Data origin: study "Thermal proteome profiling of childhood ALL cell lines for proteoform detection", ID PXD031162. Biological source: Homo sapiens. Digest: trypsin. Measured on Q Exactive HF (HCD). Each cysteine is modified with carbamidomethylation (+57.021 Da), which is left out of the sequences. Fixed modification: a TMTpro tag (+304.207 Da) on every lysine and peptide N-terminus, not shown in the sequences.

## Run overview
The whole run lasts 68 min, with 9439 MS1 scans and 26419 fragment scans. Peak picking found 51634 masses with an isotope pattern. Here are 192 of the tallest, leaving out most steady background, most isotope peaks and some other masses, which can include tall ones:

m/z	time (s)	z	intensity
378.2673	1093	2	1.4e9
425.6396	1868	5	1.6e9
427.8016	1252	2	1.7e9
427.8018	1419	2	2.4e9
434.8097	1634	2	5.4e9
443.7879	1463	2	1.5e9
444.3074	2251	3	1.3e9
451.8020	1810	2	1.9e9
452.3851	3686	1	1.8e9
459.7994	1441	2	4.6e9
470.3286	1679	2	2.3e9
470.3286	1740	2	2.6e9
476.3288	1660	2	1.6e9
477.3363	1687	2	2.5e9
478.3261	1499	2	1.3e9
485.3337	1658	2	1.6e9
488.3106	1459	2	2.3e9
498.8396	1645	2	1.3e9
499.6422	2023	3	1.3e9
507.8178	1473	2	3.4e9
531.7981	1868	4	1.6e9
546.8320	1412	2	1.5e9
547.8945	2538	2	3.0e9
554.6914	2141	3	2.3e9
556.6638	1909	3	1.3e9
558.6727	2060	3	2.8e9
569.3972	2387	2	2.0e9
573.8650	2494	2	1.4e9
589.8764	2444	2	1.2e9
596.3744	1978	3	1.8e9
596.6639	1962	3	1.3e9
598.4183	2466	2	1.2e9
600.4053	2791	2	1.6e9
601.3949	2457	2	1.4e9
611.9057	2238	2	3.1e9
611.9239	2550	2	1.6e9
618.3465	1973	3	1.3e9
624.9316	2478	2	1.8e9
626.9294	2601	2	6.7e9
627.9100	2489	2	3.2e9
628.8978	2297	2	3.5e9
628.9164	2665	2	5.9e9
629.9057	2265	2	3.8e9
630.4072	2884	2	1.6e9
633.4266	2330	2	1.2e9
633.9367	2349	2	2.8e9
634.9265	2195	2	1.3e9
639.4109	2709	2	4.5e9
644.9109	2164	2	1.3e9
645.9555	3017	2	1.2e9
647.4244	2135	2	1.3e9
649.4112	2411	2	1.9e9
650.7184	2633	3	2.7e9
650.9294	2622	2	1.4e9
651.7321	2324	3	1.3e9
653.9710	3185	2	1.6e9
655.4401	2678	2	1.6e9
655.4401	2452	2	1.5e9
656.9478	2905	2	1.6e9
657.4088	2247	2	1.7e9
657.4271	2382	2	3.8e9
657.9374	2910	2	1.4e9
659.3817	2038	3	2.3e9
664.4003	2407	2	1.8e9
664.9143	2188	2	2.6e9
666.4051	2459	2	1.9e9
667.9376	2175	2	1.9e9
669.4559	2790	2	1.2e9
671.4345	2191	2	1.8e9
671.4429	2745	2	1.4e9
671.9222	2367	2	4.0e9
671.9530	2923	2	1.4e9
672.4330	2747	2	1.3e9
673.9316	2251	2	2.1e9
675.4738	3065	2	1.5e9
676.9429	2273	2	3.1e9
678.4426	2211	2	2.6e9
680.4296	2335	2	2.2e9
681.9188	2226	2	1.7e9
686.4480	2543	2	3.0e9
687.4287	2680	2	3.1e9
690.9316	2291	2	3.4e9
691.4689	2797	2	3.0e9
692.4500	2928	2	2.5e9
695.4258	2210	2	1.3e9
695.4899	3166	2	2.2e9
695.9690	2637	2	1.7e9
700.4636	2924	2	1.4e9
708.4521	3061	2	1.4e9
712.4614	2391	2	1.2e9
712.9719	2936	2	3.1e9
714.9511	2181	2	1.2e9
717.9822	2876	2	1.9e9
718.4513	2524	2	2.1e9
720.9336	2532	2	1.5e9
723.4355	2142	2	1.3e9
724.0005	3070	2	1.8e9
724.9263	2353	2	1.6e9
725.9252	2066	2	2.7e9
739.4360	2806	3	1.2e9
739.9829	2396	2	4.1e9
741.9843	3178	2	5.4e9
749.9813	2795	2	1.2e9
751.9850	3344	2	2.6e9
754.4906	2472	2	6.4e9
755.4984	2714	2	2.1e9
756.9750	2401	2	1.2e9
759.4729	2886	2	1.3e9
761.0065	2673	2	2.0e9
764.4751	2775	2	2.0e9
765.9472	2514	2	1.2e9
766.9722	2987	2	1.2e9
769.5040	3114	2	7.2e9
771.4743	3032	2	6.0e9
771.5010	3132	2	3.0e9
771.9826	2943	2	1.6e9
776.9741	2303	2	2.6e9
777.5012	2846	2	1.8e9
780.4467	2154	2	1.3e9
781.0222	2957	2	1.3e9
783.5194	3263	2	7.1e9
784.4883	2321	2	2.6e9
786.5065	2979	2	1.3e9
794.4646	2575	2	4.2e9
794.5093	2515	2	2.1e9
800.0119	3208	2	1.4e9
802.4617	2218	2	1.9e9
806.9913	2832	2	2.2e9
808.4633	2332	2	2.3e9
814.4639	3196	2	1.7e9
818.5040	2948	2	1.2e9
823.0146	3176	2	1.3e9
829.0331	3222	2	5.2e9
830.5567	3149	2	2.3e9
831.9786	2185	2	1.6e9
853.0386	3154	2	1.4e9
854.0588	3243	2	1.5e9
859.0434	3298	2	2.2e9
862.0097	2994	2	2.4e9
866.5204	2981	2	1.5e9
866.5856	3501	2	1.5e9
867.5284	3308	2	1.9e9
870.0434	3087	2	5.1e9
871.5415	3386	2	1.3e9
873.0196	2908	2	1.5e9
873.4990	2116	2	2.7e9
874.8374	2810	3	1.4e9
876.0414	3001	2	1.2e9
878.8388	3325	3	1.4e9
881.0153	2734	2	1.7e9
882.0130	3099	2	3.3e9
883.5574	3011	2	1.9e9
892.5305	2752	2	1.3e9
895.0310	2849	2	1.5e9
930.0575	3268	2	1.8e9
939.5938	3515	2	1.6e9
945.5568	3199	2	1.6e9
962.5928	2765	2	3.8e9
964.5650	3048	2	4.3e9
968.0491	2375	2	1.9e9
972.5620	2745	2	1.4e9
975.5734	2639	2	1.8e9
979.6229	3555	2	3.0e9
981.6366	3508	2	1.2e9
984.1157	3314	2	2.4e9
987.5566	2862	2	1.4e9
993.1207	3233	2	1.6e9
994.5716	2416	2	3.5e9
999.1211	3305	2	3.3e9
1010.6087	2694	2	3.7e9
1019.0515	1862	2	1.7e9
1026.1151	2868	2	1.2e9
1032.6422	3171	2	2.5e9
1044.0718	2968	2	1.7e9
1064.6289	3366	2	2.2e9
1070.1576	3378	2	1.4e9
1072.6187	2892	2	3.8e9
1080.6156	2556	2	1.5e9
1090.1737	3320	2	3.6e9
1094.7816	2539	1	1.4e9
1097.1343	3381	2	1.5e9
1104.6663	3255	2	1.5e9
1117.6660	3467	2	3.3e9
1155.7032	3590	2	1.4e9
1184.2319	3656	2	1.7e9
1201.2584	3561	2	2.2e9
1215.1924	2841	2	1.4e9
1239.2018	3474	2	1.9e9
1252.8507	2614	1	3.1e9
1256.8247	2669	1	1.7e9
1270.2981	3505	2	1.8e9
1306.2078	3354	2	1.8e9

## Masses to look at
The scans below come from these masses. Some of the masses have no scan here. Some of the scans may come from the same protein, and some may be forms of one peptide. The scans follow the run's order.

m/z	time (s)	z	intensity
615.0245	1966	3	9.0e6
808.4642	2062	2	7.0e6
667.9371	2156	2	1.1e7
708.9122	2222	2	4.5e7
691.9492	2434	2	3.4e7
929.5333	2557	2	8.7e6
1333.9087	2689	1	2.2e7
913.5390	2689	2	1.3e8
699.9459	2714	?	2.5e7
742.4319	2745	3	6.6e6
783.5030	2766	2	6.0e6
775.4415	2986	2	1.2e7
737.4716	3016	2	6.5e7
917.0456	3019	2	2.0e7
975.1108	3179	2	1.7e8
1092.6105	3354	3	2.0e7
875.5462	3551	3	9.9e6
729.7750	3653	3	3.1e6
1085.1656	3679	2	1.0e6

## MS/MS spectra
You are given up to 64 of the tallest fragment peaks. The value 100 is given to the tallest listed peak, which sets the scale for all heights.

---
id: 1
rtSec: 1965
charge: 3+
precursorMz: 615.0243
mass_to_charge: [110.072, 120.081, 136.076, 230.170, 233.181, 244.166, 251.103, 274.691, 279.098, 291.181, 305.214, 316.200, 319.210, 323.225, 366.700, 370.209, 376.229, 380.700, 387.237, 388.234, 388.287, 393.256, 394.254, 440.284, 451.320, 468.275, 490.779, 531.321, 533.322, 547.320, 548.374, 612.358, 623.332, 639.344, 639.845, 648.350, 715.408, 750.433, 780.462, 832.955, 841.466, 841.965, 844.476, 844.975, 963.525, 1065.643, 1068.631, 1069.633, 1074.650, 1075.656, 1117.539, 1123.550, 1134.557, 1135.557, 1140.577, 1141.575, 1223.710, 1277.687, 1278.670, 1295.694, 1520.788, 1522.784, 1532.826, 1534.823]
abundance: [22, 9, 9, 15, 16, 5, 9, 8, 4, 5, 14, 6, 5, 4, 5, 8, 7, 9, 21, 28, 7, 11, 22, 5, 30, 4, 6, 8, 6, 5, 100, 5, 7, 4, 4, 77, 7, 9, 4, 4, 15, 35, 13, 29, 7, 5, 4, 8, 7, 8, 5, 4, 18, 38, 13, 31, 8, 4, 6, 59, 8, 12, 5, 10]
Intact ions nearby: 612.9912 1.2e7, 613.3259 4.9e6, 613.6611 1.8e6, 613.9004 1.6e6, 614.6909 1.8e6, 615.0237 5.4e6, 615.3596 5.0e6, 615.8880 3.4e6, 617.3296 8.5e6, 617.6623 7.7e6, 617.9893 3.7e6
Hits: {"SRPSFTISDPK": 0.90}
Protein: tRNA-splicing endonuclease subunit Sen2 (TSEN2, Q8NCE0)
Fragment annotation: y2 at 548.37, b9++ at 648.35, b9 at 1295.69, y1 at 451.32, tag ion at 305.21, imm F at 120.08, y4 at 750.43, y2++ at 274.69, b2-NH3 at 531.32, b4-NH3 at 715.41, b6-NH3 at 963.53, b9-NH3 at 1278.67, b6++ at 490.78, b7++ at 547.32, b9-H2O++ isotope at 639.85, b9-H2O++ at 639.34, b9-H2O at 1277.69

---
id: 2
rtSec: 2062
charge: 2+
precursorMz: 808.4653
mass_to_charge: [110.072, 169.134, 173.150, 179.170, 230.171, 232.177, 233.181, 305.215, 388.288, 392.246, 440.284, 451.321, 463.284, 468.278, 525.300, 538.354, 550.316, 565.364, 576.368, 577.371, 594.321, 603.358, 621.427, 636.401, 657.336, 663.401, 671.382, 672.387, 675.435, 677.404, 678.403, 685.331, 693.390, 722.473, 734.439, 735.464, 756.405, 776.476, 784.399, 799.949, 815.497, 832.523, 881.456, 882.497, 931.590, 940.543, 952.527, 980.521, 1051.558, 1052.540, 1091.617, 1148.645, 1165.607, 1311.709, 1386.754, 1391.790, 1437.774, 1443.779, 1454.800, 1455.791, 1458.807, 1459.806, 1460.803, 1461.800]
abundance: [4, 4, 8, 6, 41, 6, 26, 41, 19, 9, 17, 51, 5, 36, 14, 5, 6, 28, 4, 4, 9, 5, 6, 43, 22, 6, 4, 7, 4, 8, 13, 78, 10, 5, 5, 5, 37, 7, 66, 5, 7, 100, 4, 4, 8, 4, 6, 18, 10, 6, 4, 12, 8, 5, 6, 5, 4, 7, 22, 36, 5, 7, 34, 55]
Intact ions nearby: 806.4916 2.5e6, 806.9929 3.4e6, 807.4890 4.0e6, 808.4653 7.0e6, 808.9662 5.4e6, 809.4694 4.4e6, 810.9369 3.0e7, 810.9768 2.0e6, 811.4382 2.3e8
Hits: {"YGCVPVANK": 0.99}
Protein: Sperm-associated antigen 7 (SPAG7, O75391)
Fragment annotation: y5 at 832.52, b3 at 685.33, b4 at 784.40, y1 at 451.32, y3 at 636.40, tag ion at 305.22, a4 at 756.41, b1 at 468.28, y2 at 565.36, a3 at 657.34, b6 at 980.52, a1 at 440.28, b2 at 525.30, y8 at 1148.65, b7 at 1051.56, b8 at 1165.61, y6 at 931.59, y5-NH3 at 815.50, a6 at 952.53, precursor-NH3++ at 799.95, y4 at 735.46, b5 at 881.46, y7 at 1091.62

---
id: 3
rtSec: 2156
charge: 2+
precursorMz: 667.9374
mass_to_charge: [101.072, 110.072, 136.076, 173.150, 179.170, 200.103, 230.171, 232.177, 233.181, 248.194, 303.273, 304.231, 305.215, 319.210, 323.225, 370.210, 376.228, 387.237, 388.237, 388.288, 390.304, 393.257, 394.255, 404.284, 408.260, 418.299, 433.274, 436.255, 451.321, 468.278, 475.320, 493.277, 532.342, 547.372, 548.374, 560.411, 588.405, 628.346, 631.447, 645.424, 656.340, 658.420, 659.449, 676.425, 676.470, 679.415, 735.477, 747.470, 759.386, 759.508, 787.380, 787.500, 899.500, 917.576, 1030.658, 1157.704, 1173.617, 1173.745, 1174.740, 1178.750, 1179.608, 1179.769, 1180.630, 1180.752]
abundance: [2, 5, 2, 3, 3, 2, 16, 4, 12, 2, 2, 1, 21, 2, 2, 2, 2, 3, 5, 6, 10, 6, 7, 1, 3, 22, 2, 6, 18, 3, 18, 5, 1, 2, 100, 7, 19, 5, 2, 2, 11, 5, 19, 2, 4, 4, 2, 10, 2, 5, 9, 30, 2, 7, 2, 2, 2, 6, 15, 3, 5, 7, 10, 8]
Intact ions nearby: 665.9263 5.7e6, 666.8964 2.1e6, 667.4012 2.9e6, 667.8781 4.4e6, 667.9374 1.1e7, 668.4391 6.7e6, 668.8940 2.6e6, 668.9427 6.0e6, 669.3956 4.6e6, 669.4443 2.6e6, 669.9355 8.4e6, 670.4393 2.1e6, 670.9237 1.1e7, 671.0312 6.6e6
Hits: {"LGIAQPK": 0.99}
Protein: 26S proteasome regulatory subunit 8 (PSMC5, P62195)
Fragment annotation: y2 at 548.37, b5 at 787.50, b1 at 418.30, tag ion at 305.22, b3 at 588.41, y1 at 451.32, b2 at 475.32, y4 at 747.47, a1 at 390.30, a3 at 560.41, y6 at 917.58, a5 at 759.51, y3-H2O at 658.42, int. GIAQ at 370.21, int. AQ at 200.10, imm Q at 101.07

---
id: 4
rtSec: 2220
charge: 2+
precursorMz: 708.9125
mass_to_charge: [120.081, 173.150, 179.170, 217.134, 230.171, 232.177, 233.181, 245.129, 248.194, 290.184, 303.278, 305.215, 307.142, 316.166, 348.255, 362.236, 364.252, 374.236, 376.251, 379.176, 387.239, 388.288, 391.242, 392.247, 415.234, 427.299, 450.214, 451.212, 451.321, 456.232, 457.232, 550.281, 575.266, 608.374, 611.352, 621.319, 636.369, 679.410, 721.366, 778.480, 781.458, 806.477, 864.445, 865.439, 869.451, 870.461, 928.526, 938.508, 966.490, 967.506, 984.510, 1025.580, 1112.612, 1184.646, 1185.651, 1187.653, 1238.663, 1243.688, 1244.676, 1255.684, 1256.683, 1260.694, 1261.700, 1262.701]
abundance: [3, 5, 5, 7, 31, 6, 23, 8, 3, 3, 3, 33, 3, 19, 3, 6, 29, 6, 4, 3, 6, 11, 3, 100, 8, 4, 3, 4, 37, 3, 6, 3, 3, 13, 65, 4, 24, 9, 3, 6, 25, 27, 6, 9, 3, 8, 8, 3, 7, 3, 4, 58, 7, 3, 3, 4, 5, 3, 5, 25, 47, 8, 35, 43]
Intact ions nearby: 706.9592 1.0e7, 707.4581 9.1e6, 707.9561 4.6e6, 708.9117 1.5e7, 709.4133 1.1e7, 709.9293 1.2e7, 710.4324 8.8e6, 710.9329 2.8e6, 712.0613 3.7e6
Hits: {"SPFAVCK": 0.90}
Protein: Exportin-4 (XPO4, Q9C0E2)
Fragment annotation: b1 at 392.25, y2 at 611.35, y6 at 1025.58, y1 at 451.32, tag ion at 305.22, a1 at 364.25, b5 at 806.48, y4 at 781.46, b3 at 636.37, int. PFA at 316.17, a3 at 608.37, int. PFAV at 415.23, y5 at 928.53, int. PF at 245.13, int. PF-CO at 217.13, a5 at 778.48, imm F at 120.08, int. PFAVC at 575.27

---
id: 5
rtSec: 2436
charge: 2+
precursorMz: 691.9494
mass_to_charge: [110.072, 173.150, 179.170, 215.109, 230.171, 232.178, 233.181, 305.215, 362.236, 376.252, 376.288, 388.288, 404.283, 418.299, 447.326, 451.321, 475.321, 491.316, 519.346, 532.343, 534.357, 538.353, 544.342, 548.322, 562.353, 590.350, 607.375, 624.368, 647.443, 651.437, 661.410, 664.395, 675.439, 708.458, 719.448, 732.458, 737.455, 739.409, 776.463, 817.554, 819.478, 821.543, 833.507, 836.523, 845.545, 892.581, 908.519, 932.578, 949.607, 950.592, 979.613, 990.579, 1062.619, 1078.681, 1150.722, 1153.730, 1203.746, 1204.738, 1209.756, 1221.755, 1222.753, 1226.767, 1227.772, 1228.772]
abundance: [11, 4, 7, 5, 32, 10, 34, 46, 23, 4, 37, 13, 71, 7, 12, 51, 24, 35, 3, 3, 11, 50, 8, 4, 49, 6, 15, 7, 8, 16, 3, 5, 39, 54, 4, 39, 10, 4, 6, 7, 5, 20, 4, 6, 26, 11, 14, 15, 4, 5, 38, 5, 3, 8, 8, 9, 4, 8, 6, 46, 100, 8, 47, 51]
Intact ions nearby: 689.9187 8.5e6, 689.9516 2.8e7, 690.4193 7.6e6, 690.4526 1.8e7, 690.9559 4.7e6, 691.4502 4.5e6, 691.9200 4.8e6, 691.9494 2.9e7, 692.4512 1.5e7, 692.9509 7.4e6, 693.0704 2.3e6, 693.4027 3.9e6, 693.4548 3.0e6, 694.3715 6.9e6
Hits: {"VSALGLSK": 0.99}
Protein: Inactive tyrosine-protein kinase 7 (PTK7, Q13308)
Fragment annotation: b1 at 404.28, y4 at 708.46, y1 at 451.32, y2 at 538.35, b3 at 562.35, tag ion at 305.22, b5 at 732.46, b4 at 675.44, y7 at 979.61, a1 at 376.29, b2 at 491.32, b6 at 845.55, y5 at 821.54, y3 at 651.44, b7 at 932.58, a3 at 534.36, y6 at 892.58, b3-H2O at 544.34, a4 at 647.44

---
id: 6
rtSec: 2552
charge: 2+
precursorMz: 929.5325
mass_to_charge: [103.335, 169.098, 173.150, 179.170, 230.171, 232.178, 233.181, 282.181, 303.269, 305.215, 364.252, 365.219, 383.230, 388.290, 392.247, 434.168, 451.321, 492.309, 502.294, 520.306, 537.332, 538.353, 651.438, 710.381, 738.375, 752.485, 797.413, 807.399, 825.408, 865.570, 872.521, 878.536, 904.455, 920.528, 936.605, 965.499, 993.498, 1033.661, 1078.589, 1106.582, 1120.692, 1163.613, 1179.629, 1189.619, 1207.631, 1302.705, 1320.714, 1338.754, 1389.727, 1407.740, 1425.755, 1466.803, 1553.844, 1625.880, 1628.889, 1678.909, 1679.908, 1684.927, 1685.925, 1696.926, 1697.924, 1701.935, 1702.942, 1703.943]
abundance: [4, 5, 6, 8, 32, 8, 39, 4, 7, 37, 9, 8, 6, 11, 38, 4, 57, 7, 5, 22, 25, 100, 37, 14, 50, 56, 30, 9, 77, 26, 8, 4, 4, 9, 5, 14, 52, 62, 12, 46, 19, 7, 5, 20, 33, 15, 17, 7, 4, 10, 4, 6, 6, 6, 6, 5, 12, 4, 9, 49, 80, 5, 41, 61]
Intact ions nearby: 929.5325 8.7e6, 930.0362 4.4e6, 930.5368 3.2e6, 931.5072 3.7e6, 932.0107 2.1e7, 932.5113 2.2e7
Hits: {"SQW[+31.9898]SPALTISK": 0.90}
Protein: Ubiquitin-conjugating enzyme E2 D2 (UBE2D2, P62837) (or a close relative)
Fragment annotation: y2 at 538.35, b4 at 825.41, y7 at 1033.66, y1 at 451.32, y4 at 752.49, b6 at 993.50, b3 at 738.38, b7 at 1106.58, b1 at 392.25, tag ion at 305.22, y3 at 651.44, b8 at 1207.63, a4 at 797.41, y5 at 865.57, b2 at 520.31, b8-H2O at 1189.62, y8 at 1120.69, b9 at 1320.71, b9-H2O at 1302.71, a3 at 710.38, a6 at 965.50, a7 at 1078.59, b10 at 1407.74, precursor-H2O++ at 920.53, b4-H2O at 807.40, a1 at 364.25, y9 at 1338.75, a2 at 492.31, int. PALT at 383.23, y6 at 936.61, b2-H2O at 502.29, int. PA at 169.10, a8 at 1179.63, int. PAL at 282.18, b10-H2O at 1389.73, b5-H2O at 904.46, int. QW[+31.9898]S at 434.17

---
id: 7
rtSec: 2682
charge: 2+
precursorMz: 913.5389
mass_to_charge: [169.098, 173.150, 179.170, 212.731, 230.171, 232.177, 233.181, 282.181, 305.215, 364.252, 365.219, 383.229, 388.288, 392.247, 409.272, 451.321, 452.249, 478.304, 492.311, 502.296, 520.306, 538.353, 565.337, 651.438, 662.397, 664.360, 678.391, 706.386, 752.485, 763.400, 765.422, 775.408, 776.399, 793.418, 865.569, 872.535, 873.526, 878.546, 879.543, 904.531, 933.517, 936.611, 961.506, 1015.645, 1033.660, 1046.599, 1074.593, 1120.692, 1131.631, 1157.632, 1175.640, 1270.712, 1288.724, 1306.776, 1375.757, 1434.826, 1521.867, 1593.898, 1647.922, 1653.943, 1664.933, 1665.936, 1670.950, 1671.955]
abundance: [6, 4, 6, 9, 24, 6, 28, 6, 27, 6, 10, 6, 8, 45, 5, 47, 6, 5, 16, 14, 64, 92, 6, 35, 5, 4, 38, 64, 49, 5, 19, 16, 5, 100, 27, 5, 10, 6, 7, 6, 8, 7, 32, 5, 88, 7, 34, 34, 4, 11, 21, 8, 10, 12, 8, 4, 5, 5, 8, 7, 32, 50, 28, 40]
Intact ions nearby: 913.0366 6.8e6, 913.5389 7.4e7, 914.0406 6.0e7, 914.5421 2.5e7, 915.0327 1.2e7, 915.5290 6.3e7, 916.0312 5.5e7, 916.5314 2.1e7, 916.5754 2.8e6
Against scan 6, the neutral mass is about 31.99 Da lighter. Shared peaks include scan 6's y1, y2, y3, y4, y5, y6, y7 and y8. Shifted by that mass: scan 6's b3 to 706.39, b4 to 793.42, b6 to 961.51, b7 to 1074.59, b8 to 1175.64.
Hits: {"SQWSPALTISK": 0.99}
Protein: Ubiquitin-conjugating enzyme E2 D2 (UBE2D2, P62837) (or a close relative)
Fragment annotation: b4 at 793.42, y2 at 538.35, y7 at 1033.66, b3 at 706.39, b2 at 520.31, y4 at 752.49, y1 at 451.32, b1 at 392.25, a3 at 678.39, y3 at 651.44, b7 at 1074.59, y8 at 1120.69, b6 at 961.51, tag ion at 305.22, y5 at 865.57, b8 at 1175.64, a4 at 765.42, b4-H2O at 775.41, a2 at 492.31, b2-H2O at 502.30, y9 at 1306.78, b8-H2O at 1157.63, b9 at 1288.72, a6 at 933.52, b10 at 1375.76, b9-H2O at 1270.71, y6 at 936.61, a7 at 1046.60, int. PAL at 282.18, a1 at 364.25, int. PA at 169.10, precursor-H2O++ at 904.53, int. PALT at 383.23, y7-H2O at 1015.65, y10 at 1434.83

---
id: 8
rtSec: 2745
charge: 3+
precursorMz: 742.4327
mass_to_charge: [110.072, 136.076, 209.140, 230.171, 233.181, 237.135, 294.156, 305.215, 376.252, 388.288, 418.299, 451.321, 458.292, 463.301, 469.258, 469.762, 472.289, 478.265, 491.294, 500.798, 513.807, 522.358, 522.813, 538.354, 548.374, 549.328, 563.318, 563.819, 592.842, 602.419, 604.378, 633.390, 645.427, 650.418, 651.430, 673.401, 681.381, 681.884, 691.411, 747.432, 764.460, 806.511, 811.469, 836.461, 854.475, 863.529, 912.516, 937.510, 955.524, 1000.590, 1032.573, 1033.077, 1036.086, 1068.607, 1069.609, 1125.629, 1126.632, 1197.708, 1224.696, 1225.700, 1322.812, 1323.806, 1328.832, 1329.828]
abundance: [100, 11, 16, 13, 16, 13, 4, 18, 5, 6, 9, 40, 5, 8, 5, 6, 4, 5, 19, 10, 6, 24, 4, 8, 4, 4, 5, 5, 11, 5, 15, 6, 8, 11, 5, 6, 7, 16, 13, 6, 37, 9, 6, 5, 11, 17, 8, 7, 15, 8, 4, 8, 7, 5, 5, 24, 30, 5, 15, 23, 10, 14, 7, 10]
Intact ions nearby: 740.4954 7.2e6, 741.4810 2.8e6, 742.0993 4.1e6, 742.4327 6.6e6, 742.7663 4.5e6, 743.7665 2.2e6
Hits: {"WLSYTLGVHVNQAK via the M+1 peak": 0.99}
Protein: DNA polymerase delta subunit 3 (POLD3, Q15054)
Fragment annotation: imm H at 110.07, y1 at 451.32, y4 at 764.46, b7 isotope at 1126.63, y2 at 522.36, b7 at 1125.63, b8 isotope at 1225.70, b1 at 491.29, tag ion at 305.22, y5 at 863.53, b9++ isotope at 681.88, int. VH-CO at 209.14, b8 at 1224.70, b2 at 604.38, b5 at 955.52, b3 at 691.41, int. VH at 237.14, b4 at 854.48, imm Y at 136.08, y3 at 650.42, y6++ at 500.80, y6 at 1000.59, a1 at 463.30, b9++ at 681.38, b5-H2O at 937.51, y4-NH3 at 747.43, y3-NH3 at 633.39, b3-H2O at 673.40, b6 isotope at 1069.61, b6 at 1068.61, b4-H2O at 836.46, int. GVH at 294.16

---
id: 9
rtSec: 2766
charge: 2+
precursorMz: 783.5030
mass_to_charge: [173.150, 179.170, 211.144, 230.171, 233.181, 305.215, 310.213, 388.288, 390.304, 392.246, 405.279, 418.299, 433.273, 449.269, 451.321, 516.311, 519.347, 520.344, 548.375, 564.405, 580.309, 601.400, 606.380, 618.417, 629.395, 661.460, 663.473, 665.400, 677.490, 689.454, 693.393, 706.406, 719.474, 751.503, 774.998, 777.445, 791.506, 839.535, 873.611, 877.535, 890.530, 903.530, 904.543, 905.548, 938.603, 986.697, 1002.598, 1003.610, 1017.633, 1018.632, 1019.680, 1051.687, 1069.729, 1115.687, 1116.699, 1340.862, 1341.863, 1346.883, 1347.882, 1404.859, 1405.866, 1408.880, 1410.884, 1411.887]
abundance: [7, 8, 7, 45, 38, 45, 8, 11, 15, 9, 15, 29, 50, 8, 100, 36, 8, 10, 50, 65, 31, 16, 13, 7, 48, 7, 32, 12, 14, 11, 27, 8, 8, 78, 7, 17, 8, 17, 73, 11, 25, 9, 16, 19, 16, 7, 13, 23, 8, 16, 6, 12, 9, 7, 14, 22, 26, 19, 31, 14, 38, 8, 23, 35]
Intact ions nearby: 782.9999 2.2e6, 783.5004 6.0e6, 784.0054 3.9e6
Hits: {"QM[+15.9949]LPIVLK": 0.99}
Protein: Serine/threonine-protein phosphatase 2A 65 kDa regulatory subunit A beta isoform (PPP2R1B, P30154)
Fragment annotation: y1 at 451.32, precursor-CH4SO++ at 751.50, y5 at 873.61, y2 at 564.41, b1 at 433.27, b3-CH4SO at 629.40, tag ion at 305.22, b2-CH4SO at 516.31, y3 at 663.47, b2 at 580.31, b3 at 693.39, b5-CH4SO at 839.54, b6-CH4SO at 938.60, a1 at 405.28, y7-NH3 at 1116.70, b6 at 1002.60, a3 at 665.40, b7-CH4SO at 1051.69, y7-CH4SO at 1069.73, b5 at 903.53, int. PIV at 310.21, b7 at 1115.69, y6 at 986.70

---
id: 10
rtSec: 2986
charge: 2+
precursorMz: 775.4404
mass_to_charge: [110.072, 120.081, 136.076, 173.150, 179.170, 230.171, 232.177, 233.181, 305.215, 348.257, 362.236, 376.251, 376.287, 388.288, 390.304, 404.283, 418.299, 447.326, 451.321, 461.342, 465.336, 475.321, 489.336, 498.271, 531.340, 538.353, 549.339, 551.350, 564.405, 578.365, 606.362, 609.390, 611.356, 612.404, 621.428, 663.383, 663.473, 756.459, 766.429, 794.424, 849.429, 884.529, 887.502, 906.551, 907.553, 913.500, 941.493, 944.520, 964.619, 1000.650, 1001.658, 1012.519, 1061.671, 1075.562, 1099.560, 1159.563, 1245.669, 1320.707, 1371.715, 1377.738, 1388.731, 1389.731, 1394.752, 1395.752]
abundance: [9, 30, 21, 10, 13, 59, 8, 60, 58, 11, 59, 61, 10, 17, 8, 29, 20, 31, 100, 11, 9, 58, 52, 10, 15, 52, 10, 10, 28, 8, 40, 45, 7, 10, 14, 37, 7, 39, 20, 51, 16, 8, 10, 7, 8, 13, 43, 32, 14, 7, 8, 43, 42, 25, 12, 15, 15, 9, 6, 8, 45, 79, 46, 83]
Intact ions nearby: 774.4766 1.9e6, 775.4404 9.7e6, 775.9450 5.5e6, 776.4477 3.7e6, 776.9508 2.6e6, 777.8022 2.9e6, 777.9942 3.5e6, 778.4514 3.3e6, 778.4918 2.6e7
Hits: {"GIMGMFASK": 0.99}
Protein: DNA polymerase delta subunit 3 (POLD3, Q15054)
Fragment annotation: y1 at 451.32, b1 at 362.24, b2 at 475.32, tag ion at 305.22, y2 at 538.35, b5 at 794.42, y3 at 609.39, b6 at 941.49, b3 at 606.36, y4 at 756.46, b4 at 663.38, y6 at 944.52, a2 at 447.33, imm F at 120.08, y7 at 1075.56, precursor-H2O++ at 766.43, a6 at 913.50, b8 at 1099.56, y5 at 887.50, a3 at 578.37

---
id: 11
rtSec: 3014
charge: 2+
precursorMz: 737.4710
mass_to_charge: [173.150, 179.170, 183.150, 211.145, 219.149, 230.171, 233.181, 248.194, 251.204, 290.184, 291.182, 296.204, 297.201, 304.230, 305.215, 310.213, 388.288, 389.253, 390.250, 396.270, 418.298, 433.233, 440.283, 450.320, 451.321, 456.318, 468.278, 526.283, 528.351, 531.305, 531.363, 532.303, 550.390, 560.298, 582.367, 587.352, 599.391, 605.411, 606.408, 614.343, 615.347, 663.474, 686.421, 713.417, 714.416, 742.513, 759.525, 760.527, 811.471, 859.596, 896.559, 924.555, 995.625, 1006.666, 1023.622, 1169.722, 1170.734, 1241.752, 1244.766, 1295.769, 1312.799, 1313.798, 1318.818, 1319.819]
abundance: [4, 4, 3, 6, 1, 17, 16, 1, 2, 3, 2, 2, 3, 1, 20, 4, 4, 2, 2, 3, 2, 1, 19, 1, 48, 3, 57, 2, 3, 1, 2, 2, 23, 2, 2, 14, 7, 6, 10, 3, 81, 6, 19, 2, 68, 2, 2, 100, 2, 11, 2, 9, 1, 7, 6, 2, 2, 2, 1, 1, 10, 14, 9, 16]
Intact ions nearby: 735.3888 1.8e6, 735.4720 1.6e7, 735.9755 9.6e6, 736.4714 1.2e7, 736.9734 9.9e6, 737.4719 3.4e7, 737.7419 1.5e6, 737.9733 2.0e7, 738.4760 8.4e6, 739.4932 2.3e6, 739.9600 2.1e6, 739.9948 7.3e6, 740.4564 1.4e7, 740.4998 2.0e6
Hits: {"YFVPLVK": 0.99}
Protein: Serine/threonine-protein phosphatase 2A 65 kDa regulatory subunit A beta isoform (PPP2R1B, P30154)
Fragment annotation: y4 at 760.53, b2 at 615.35, b3 at 714.42, b1 at 468.28, y1 at 451.32, y2 at 550.39, tag ion at 305.22, a3 at 686.42, a1 at 440.28, a2 at 587.35, y5 at 859.60, b5 at 924.56, y6 at 1006.67, int. PL at 211.15, y3 at 663.47, b6 at 1023.62, int. VPL at 310.21, int. PL-CO at 183.15, a5 at 896.56, b4 at 811.47, y4-H2O at 742.51, a6 at 995.63

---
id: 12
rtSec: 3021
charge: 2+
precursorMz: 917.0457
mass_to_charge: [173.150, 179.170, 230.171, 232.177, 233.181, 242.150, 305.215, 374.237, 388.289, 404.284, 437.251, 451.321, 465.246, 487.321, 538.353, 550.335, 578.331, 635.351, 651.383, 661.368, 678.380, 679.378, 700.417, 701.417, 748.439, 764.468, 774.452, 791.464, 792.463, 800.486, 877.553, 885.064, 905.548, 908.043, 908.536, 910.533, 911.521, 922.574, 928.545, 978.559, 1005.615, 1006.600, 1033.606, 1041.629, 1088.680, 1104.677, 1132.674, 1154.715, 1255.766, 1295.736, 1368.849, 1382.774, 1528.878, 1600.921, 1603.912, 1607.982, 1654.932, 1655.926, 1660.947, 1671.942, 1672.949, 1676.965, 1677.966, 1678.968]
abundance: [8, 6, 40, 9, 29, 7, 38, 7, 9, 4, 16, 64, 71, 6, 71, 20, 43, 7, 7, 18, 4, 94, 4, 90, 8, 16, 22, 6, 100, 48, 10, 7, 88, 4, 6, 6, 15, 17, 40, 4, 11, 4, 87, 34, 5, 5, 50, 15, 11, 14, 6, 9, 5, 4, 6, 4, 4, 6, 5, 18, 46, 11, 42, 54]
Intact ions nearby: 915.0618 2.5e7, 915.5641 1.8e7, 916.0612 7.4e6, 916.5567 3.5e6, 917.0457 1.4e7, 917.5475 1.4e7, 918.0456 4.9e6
Hits: {"CLTLLQVYSK": 0.99}
Protein: Exportin-4 (XPO4, Q9C0E2)
Fragment annotation: b4 at 792.46, b3 at 679.38, y3 at 701.42, b5 at 905.55, b6 at 1033.61, y2 at 538.35, b1 at 465.25, y1 at 451.32, b7 at 1132.67, y4 at 800.49, b2 at 578.33, y5 at 928.55, tag ion at 305.22, y6 at 1041.63, b4-H2O at 774.45, a2 at 550.34, b3-H2O at 661.37, a4 at 764.47, a1 at 437.25, y5-NH3 at 911.52, y7 at 1154.72, b8 at 1295.74, y8 at 1255.77, a6 at 1005.62, a5 at 877.55, b9 at 1382.77, a3 at 651.38, int. LQ at 242.15, precursor-NH3++ at 908.54, y5-H2O at 910.53, y9 at 1368.85, a7 at 1104.68, precursor-H2O++ at 908.04

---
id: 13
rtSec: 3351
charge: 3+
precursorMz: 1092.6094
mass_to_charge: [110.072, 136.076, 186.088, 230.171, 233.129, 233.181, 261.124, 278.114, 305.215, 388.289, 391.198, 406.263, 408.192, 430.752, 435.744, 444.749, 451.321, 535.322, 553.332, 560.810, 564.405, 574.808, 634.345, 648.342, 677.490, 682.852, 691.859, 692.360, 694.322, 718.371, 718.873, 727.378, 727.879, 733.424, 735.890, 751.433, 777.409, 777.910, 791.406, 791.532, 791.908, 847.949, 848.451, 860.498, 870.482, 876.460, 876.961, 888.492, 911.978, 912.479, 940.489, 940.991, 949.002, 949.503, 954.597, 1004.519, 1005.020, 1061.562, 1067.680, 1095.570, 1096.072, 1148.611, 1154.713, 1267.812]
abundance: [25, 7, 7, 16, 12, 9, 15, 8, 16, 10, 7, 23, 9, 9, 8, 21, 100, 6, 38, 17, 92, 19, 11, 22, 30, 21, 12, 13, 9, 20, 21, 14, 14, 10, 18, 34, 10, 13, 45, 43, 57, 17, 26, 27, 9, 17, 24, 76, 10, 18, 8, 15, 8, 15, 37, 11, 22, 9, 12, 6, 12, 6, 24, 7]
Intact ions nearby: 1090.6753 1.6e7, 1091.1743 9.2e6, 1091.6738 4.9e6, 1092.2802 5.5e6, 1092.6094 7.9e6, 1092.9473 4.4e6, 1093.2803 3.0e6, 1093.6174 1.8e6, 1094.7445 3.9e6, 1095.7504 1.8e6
Hits: {"TFPTHPYFSAQLGAGQLSLYNILK via the M+1 peak": 0.85, "TFPTHPYFSAQLGAGQ[+0.9840]LSLYNILK": 0.05}
Protein: TBC1 domain family member 1 (TBC1D1, Q86TI0)
Fragment annotation (first sequence): y1 at 451.32, y2 at 564.41, b5 at 888.49, b11++ isotope at 791.91, b11++ at 791.41, y4 at 791.53, b2 at 553.33, y5 at 954.60, b4 at 751.43, y3 at 677.49, a5 at 860.50, b12++ isotope at 848.45, imm H at 110.07, b13++ isotope at 876.96, y7 at 1154.71, b1 at 406.26, b16++ isotope at 1005.02, b8++ at 648.34, b5++ at 444.75, b10-H2O++ isotope at 718.87, b9-H2O++ at 682.85, b10-H2O++ at 718.37, b7++ at 574.81, b14++ isotope at 912.48, b13++ at 876.46, b12++ at 847.95, tag ion at 305.22, int. PY at 261.12, b15++ isotope at 940.99, b10++ isotope at 727.88, b10++ at 727.38, b9++ isotope at 692.36, y6 at 1067.68, b18-NH3++ at 1096.07, b9++ at 691.86, int. PY-CO at 233.13, b16++ at 1004.52, b4-H2O at 733.42, b14++ at 911.98, b5-H2O at 870.48, int. PYFSAQ at 694.32, int. PYF at 408.19, b15++ at 940.49, int. YN at 278.11, b5-H2O++ at 435.74, imm Y at 136.08, int. LYN at 391.20, int. GQ at 186.09, b2-H2O at 535.32, b18-H2O++ at 1095.57, b7 at 1148.61

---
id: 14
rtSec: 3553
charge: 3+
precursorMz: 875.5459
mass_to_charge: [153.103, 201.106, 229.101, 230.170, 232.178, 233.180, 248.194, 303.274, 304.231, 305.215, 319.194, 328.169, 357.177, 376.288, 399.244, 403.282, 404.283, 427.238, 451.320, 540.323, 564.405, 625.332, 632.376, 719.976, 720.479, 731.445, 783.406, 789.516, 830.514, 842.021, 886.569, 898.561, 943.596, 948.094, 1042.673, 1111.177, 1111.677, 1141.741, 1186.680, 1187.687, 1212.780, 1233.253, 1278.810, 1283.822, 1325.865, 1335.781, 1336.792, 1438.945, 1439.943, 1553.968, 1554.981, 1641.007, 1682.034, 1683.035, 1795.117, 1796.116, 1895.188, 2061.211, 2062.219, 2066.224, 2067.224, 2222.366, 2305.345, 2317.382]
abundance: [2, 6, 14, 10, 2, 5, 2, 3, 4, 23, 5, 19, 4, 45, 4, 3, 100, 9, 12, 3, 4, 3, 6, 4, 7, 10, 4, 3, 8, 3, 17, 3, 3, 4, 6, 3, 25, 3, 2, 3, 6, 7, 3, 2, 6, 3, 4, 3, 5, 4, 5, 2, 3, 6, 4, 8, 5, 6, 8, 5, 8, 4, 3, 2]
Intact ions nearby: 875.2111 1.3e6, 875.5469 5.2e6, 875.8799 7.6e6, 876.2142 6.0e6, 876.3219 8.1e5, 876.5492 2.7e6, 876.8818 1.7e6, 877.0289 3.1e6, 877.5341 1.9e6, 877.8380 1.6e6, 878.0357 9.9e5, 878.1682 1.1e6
Hits: {"VPMVVLQDILAVRPPQIK": 0.99}
Protein: Chromatin assembly factor 1 subunit A (CHAF1A, Q13111)
Fragment annotation: b1 at 404.28, a1 at 376.29, tag ion at 305.22, int. PMV at 328.17, y5 at 886.57, int. PM at 229.10, y1 at 451.32, b4 at 731.45, int. PMVV at 427.24, b5 at 830.51, y13 isotope at 1796.12, b16 isotope at 2062.22, y8 at 1212.78, int. PM-CO at 201.11, y6 at 1042.67, b3 at 632.38, b16 at 2061.21, y9 at 1325.87, y11 isotope at 1554.98, y10 isotope at 1439.94, y13 at 1795.12, y10++ at 719.98, y11 at 1553.97, y2 at 564.41, int. LQD at 357.18, y17++ at 1111.18, y7 at 1141.74, y10 at 1438.95, int. PMVVL at 540.32, y12 at 1682.03, b6 at 943.60, b8 isotope at 1187.69, y4 at 789.52, b8 at 1186.68

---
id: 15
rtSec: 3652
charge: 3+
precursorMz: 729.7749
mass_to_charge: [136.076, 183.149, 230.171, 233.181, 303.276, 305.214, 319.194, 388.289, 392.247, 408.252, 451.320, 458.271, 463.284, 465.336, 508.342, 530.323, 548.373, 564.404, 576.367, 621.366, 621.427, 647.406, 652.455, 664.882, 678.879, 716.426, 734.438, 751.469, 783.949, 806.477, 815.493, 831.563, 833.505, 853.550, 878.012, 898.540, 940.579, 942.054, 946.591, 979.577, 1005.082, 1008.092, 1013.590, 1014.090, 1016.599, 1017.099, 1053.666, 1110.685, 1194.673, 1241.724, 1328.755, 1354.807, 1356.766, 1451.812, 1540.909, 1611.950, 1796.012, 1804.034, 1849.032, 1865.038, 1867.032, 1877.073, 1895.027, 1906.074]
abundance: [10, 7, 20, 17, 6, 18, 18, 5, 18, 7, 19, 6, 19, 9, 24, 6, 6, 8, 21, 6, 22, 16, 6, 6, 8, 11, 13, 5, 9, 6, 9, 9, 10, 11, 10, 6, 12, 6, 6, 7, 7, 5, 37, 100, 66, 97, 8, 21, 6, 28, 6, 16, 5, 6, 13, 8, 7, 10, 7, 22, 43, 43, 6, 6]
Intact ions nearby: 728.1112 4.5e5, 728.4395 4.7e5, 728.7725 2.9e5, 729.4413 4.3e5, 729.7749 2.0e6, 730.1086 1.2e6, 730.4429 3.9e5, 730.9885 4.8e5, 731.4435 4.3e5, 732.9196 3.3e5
Hits: {"SALASVIM[+15.9949]GLSTILGK via the M+2 peak": 0.90}
Protein: Serine/threonine-protein phosphatase 2A 65 kDa regulatory subunit A beta isoform (PPP2R1B, P30154)
Fragment annotation: y2 at 508.34, y3 at 621.43, b3 at 576.37, b2 at 463.28, y1 at 451.32, tag ion at 305.21, b1 at 392.25, b4 at 647.41, b5 at 734.44, b5-H2O at 716.43, b6 at 833.51, b6-H2O at 815.49, a3 at 548.37, b12 at 1451.81, b7 at 946.59

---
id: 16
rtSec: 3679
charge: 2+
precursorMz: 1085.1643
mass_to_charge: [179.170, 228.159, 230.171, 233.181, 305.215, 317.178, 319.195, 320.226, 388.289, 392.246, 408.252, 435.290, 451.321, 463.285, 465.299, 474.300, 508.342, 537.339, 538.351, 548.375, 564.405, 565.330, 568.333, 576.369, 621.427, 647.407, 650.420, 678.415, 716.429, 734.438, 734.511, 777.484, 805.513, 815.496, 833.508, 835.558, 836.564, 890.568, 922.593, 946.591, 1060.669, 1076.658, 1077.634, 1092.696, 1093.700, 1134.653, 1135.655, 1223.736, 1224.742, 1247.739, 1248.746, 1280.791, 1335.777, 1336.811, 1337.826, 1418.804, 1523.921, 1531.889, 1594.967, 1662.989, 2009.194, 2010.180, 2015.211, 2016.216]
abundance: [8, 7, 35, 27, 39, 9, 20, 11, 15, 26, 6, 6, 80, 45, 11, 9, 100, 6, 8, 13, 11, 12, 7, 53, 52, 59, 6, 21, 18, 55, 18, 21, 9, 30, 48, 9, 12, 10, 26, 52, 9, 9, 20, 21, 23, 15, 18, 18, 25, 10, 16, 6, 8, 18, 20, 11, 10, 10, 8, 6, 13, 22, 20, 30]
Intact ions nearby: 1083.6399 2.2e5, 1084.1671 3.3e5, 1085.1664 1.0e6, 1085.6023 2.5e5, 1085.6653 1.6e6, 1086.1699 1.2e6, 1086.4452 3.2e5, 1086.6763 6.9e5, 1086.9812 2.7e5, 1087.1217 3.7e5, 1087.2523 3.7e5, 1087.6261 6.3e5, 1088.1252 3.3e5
Hits: {"SALASVIMGLSTILGK": 0.99}
Protein: Serine/threonine-protein phosphatase 2A 65 kDa regulatory subunit A beta isoform (PPP2R1B, P30154)
Fragment annotation: y2 at 508.34, y1 at 451.32, b4 at 647.41, b5 at 734.44, b3 at 576.37, y3 at 621.43, b7 at 946.59, b6 at 833.51, b2 at 463.29, tag ion at 305.22, b6-H2O at 815.50, y6 at 922.59, b1 at 392.25, y9 isotope at 1224.74, y8 isotope at 1093.70, y8 at 1092.70, b8 at 1077.63, y9 at 1223.74, b9 isotope at 1135.66, y10 at 1336.81, y4 at 734.51, b5-H2O at 716.43, b9 at 1134.65, a3 at 548.38, b10 at 1247.74, a6 at 805.51, y5 at 835.56, precursor-NH3++ at 1076.66, a2 at 435.29

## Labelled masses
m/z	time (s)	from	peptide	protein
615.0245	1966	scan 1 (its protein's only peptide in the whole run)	SRPSFTISDPK	TSEN2 (rests on one peptide)
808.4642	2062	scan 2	YGCVPVANK	SPAG7
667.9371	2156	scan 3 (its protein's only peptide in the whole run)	LGIAQPK	PSMC5 (rests on one peptide)
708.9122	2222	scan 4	SPFAVCK	XPO4
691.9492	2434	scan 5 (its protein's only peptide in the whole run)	VSALGLSK	PTK7 (rests on one peptide)
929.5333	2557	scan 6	SQW[+31.9898]SPALTISK	UBE2D2 (or a close relative)
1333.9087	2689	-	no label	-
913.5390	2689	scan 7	SQWSPALTISK	UBE2D2 (or a close relative)
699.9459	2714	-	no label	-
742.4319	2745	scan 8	WLSYTLGVHVNQAK via the M+1 peak	POLD3
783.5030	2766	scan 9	QM[+15.9949]LPIVLK	PPP2R1B
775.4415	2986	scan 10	GIMGMFASK	POLD3
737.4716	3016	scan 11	YFVPLVK	PPP2R1B
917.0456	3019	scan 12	CLTLLQVYSK	XPO4
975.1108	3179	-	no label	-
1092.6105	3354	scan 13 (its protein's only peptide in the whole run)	TFPTHPYFSAQLGAGQLSLYNILK via the M+1 peak (modification uncertain)	TBC1D1 (rests on one peptide)
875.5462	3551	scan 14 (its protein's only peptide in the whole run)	VPMVVLQDILAVRPPQIK	CHAF1A (rests on one peptide)
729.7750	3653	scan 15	SALASVIM[+15.9949]GLSTILGK via the M+2 peak	PPP2R1B
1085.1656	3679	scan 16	SALASVIMGLSTILGK	PPP2R1B

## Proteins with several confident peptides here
- Scans 4 and 12: 2 peptides of Exportin-4 (XPO4, Q9C0E2). These scans cover residues 49-55 and 882-891 of its 1151 residues.
- Scans 8 and 10: 2 peptides of DNA polymerase delta subunit 3 (POLD3, Q15054). These scans cover residues 25-38 and 191-199 of its 466 residues.
- Scans 9, 11, 15 and 16: 3 peptides of Serine/threonine-protein phosphatase 2A 65 kDa regulatory subunit A beta isoform (PPP2R1B, P30154). These scans cover residues 139-145, 355-370 and 532-539 of its 601 residues.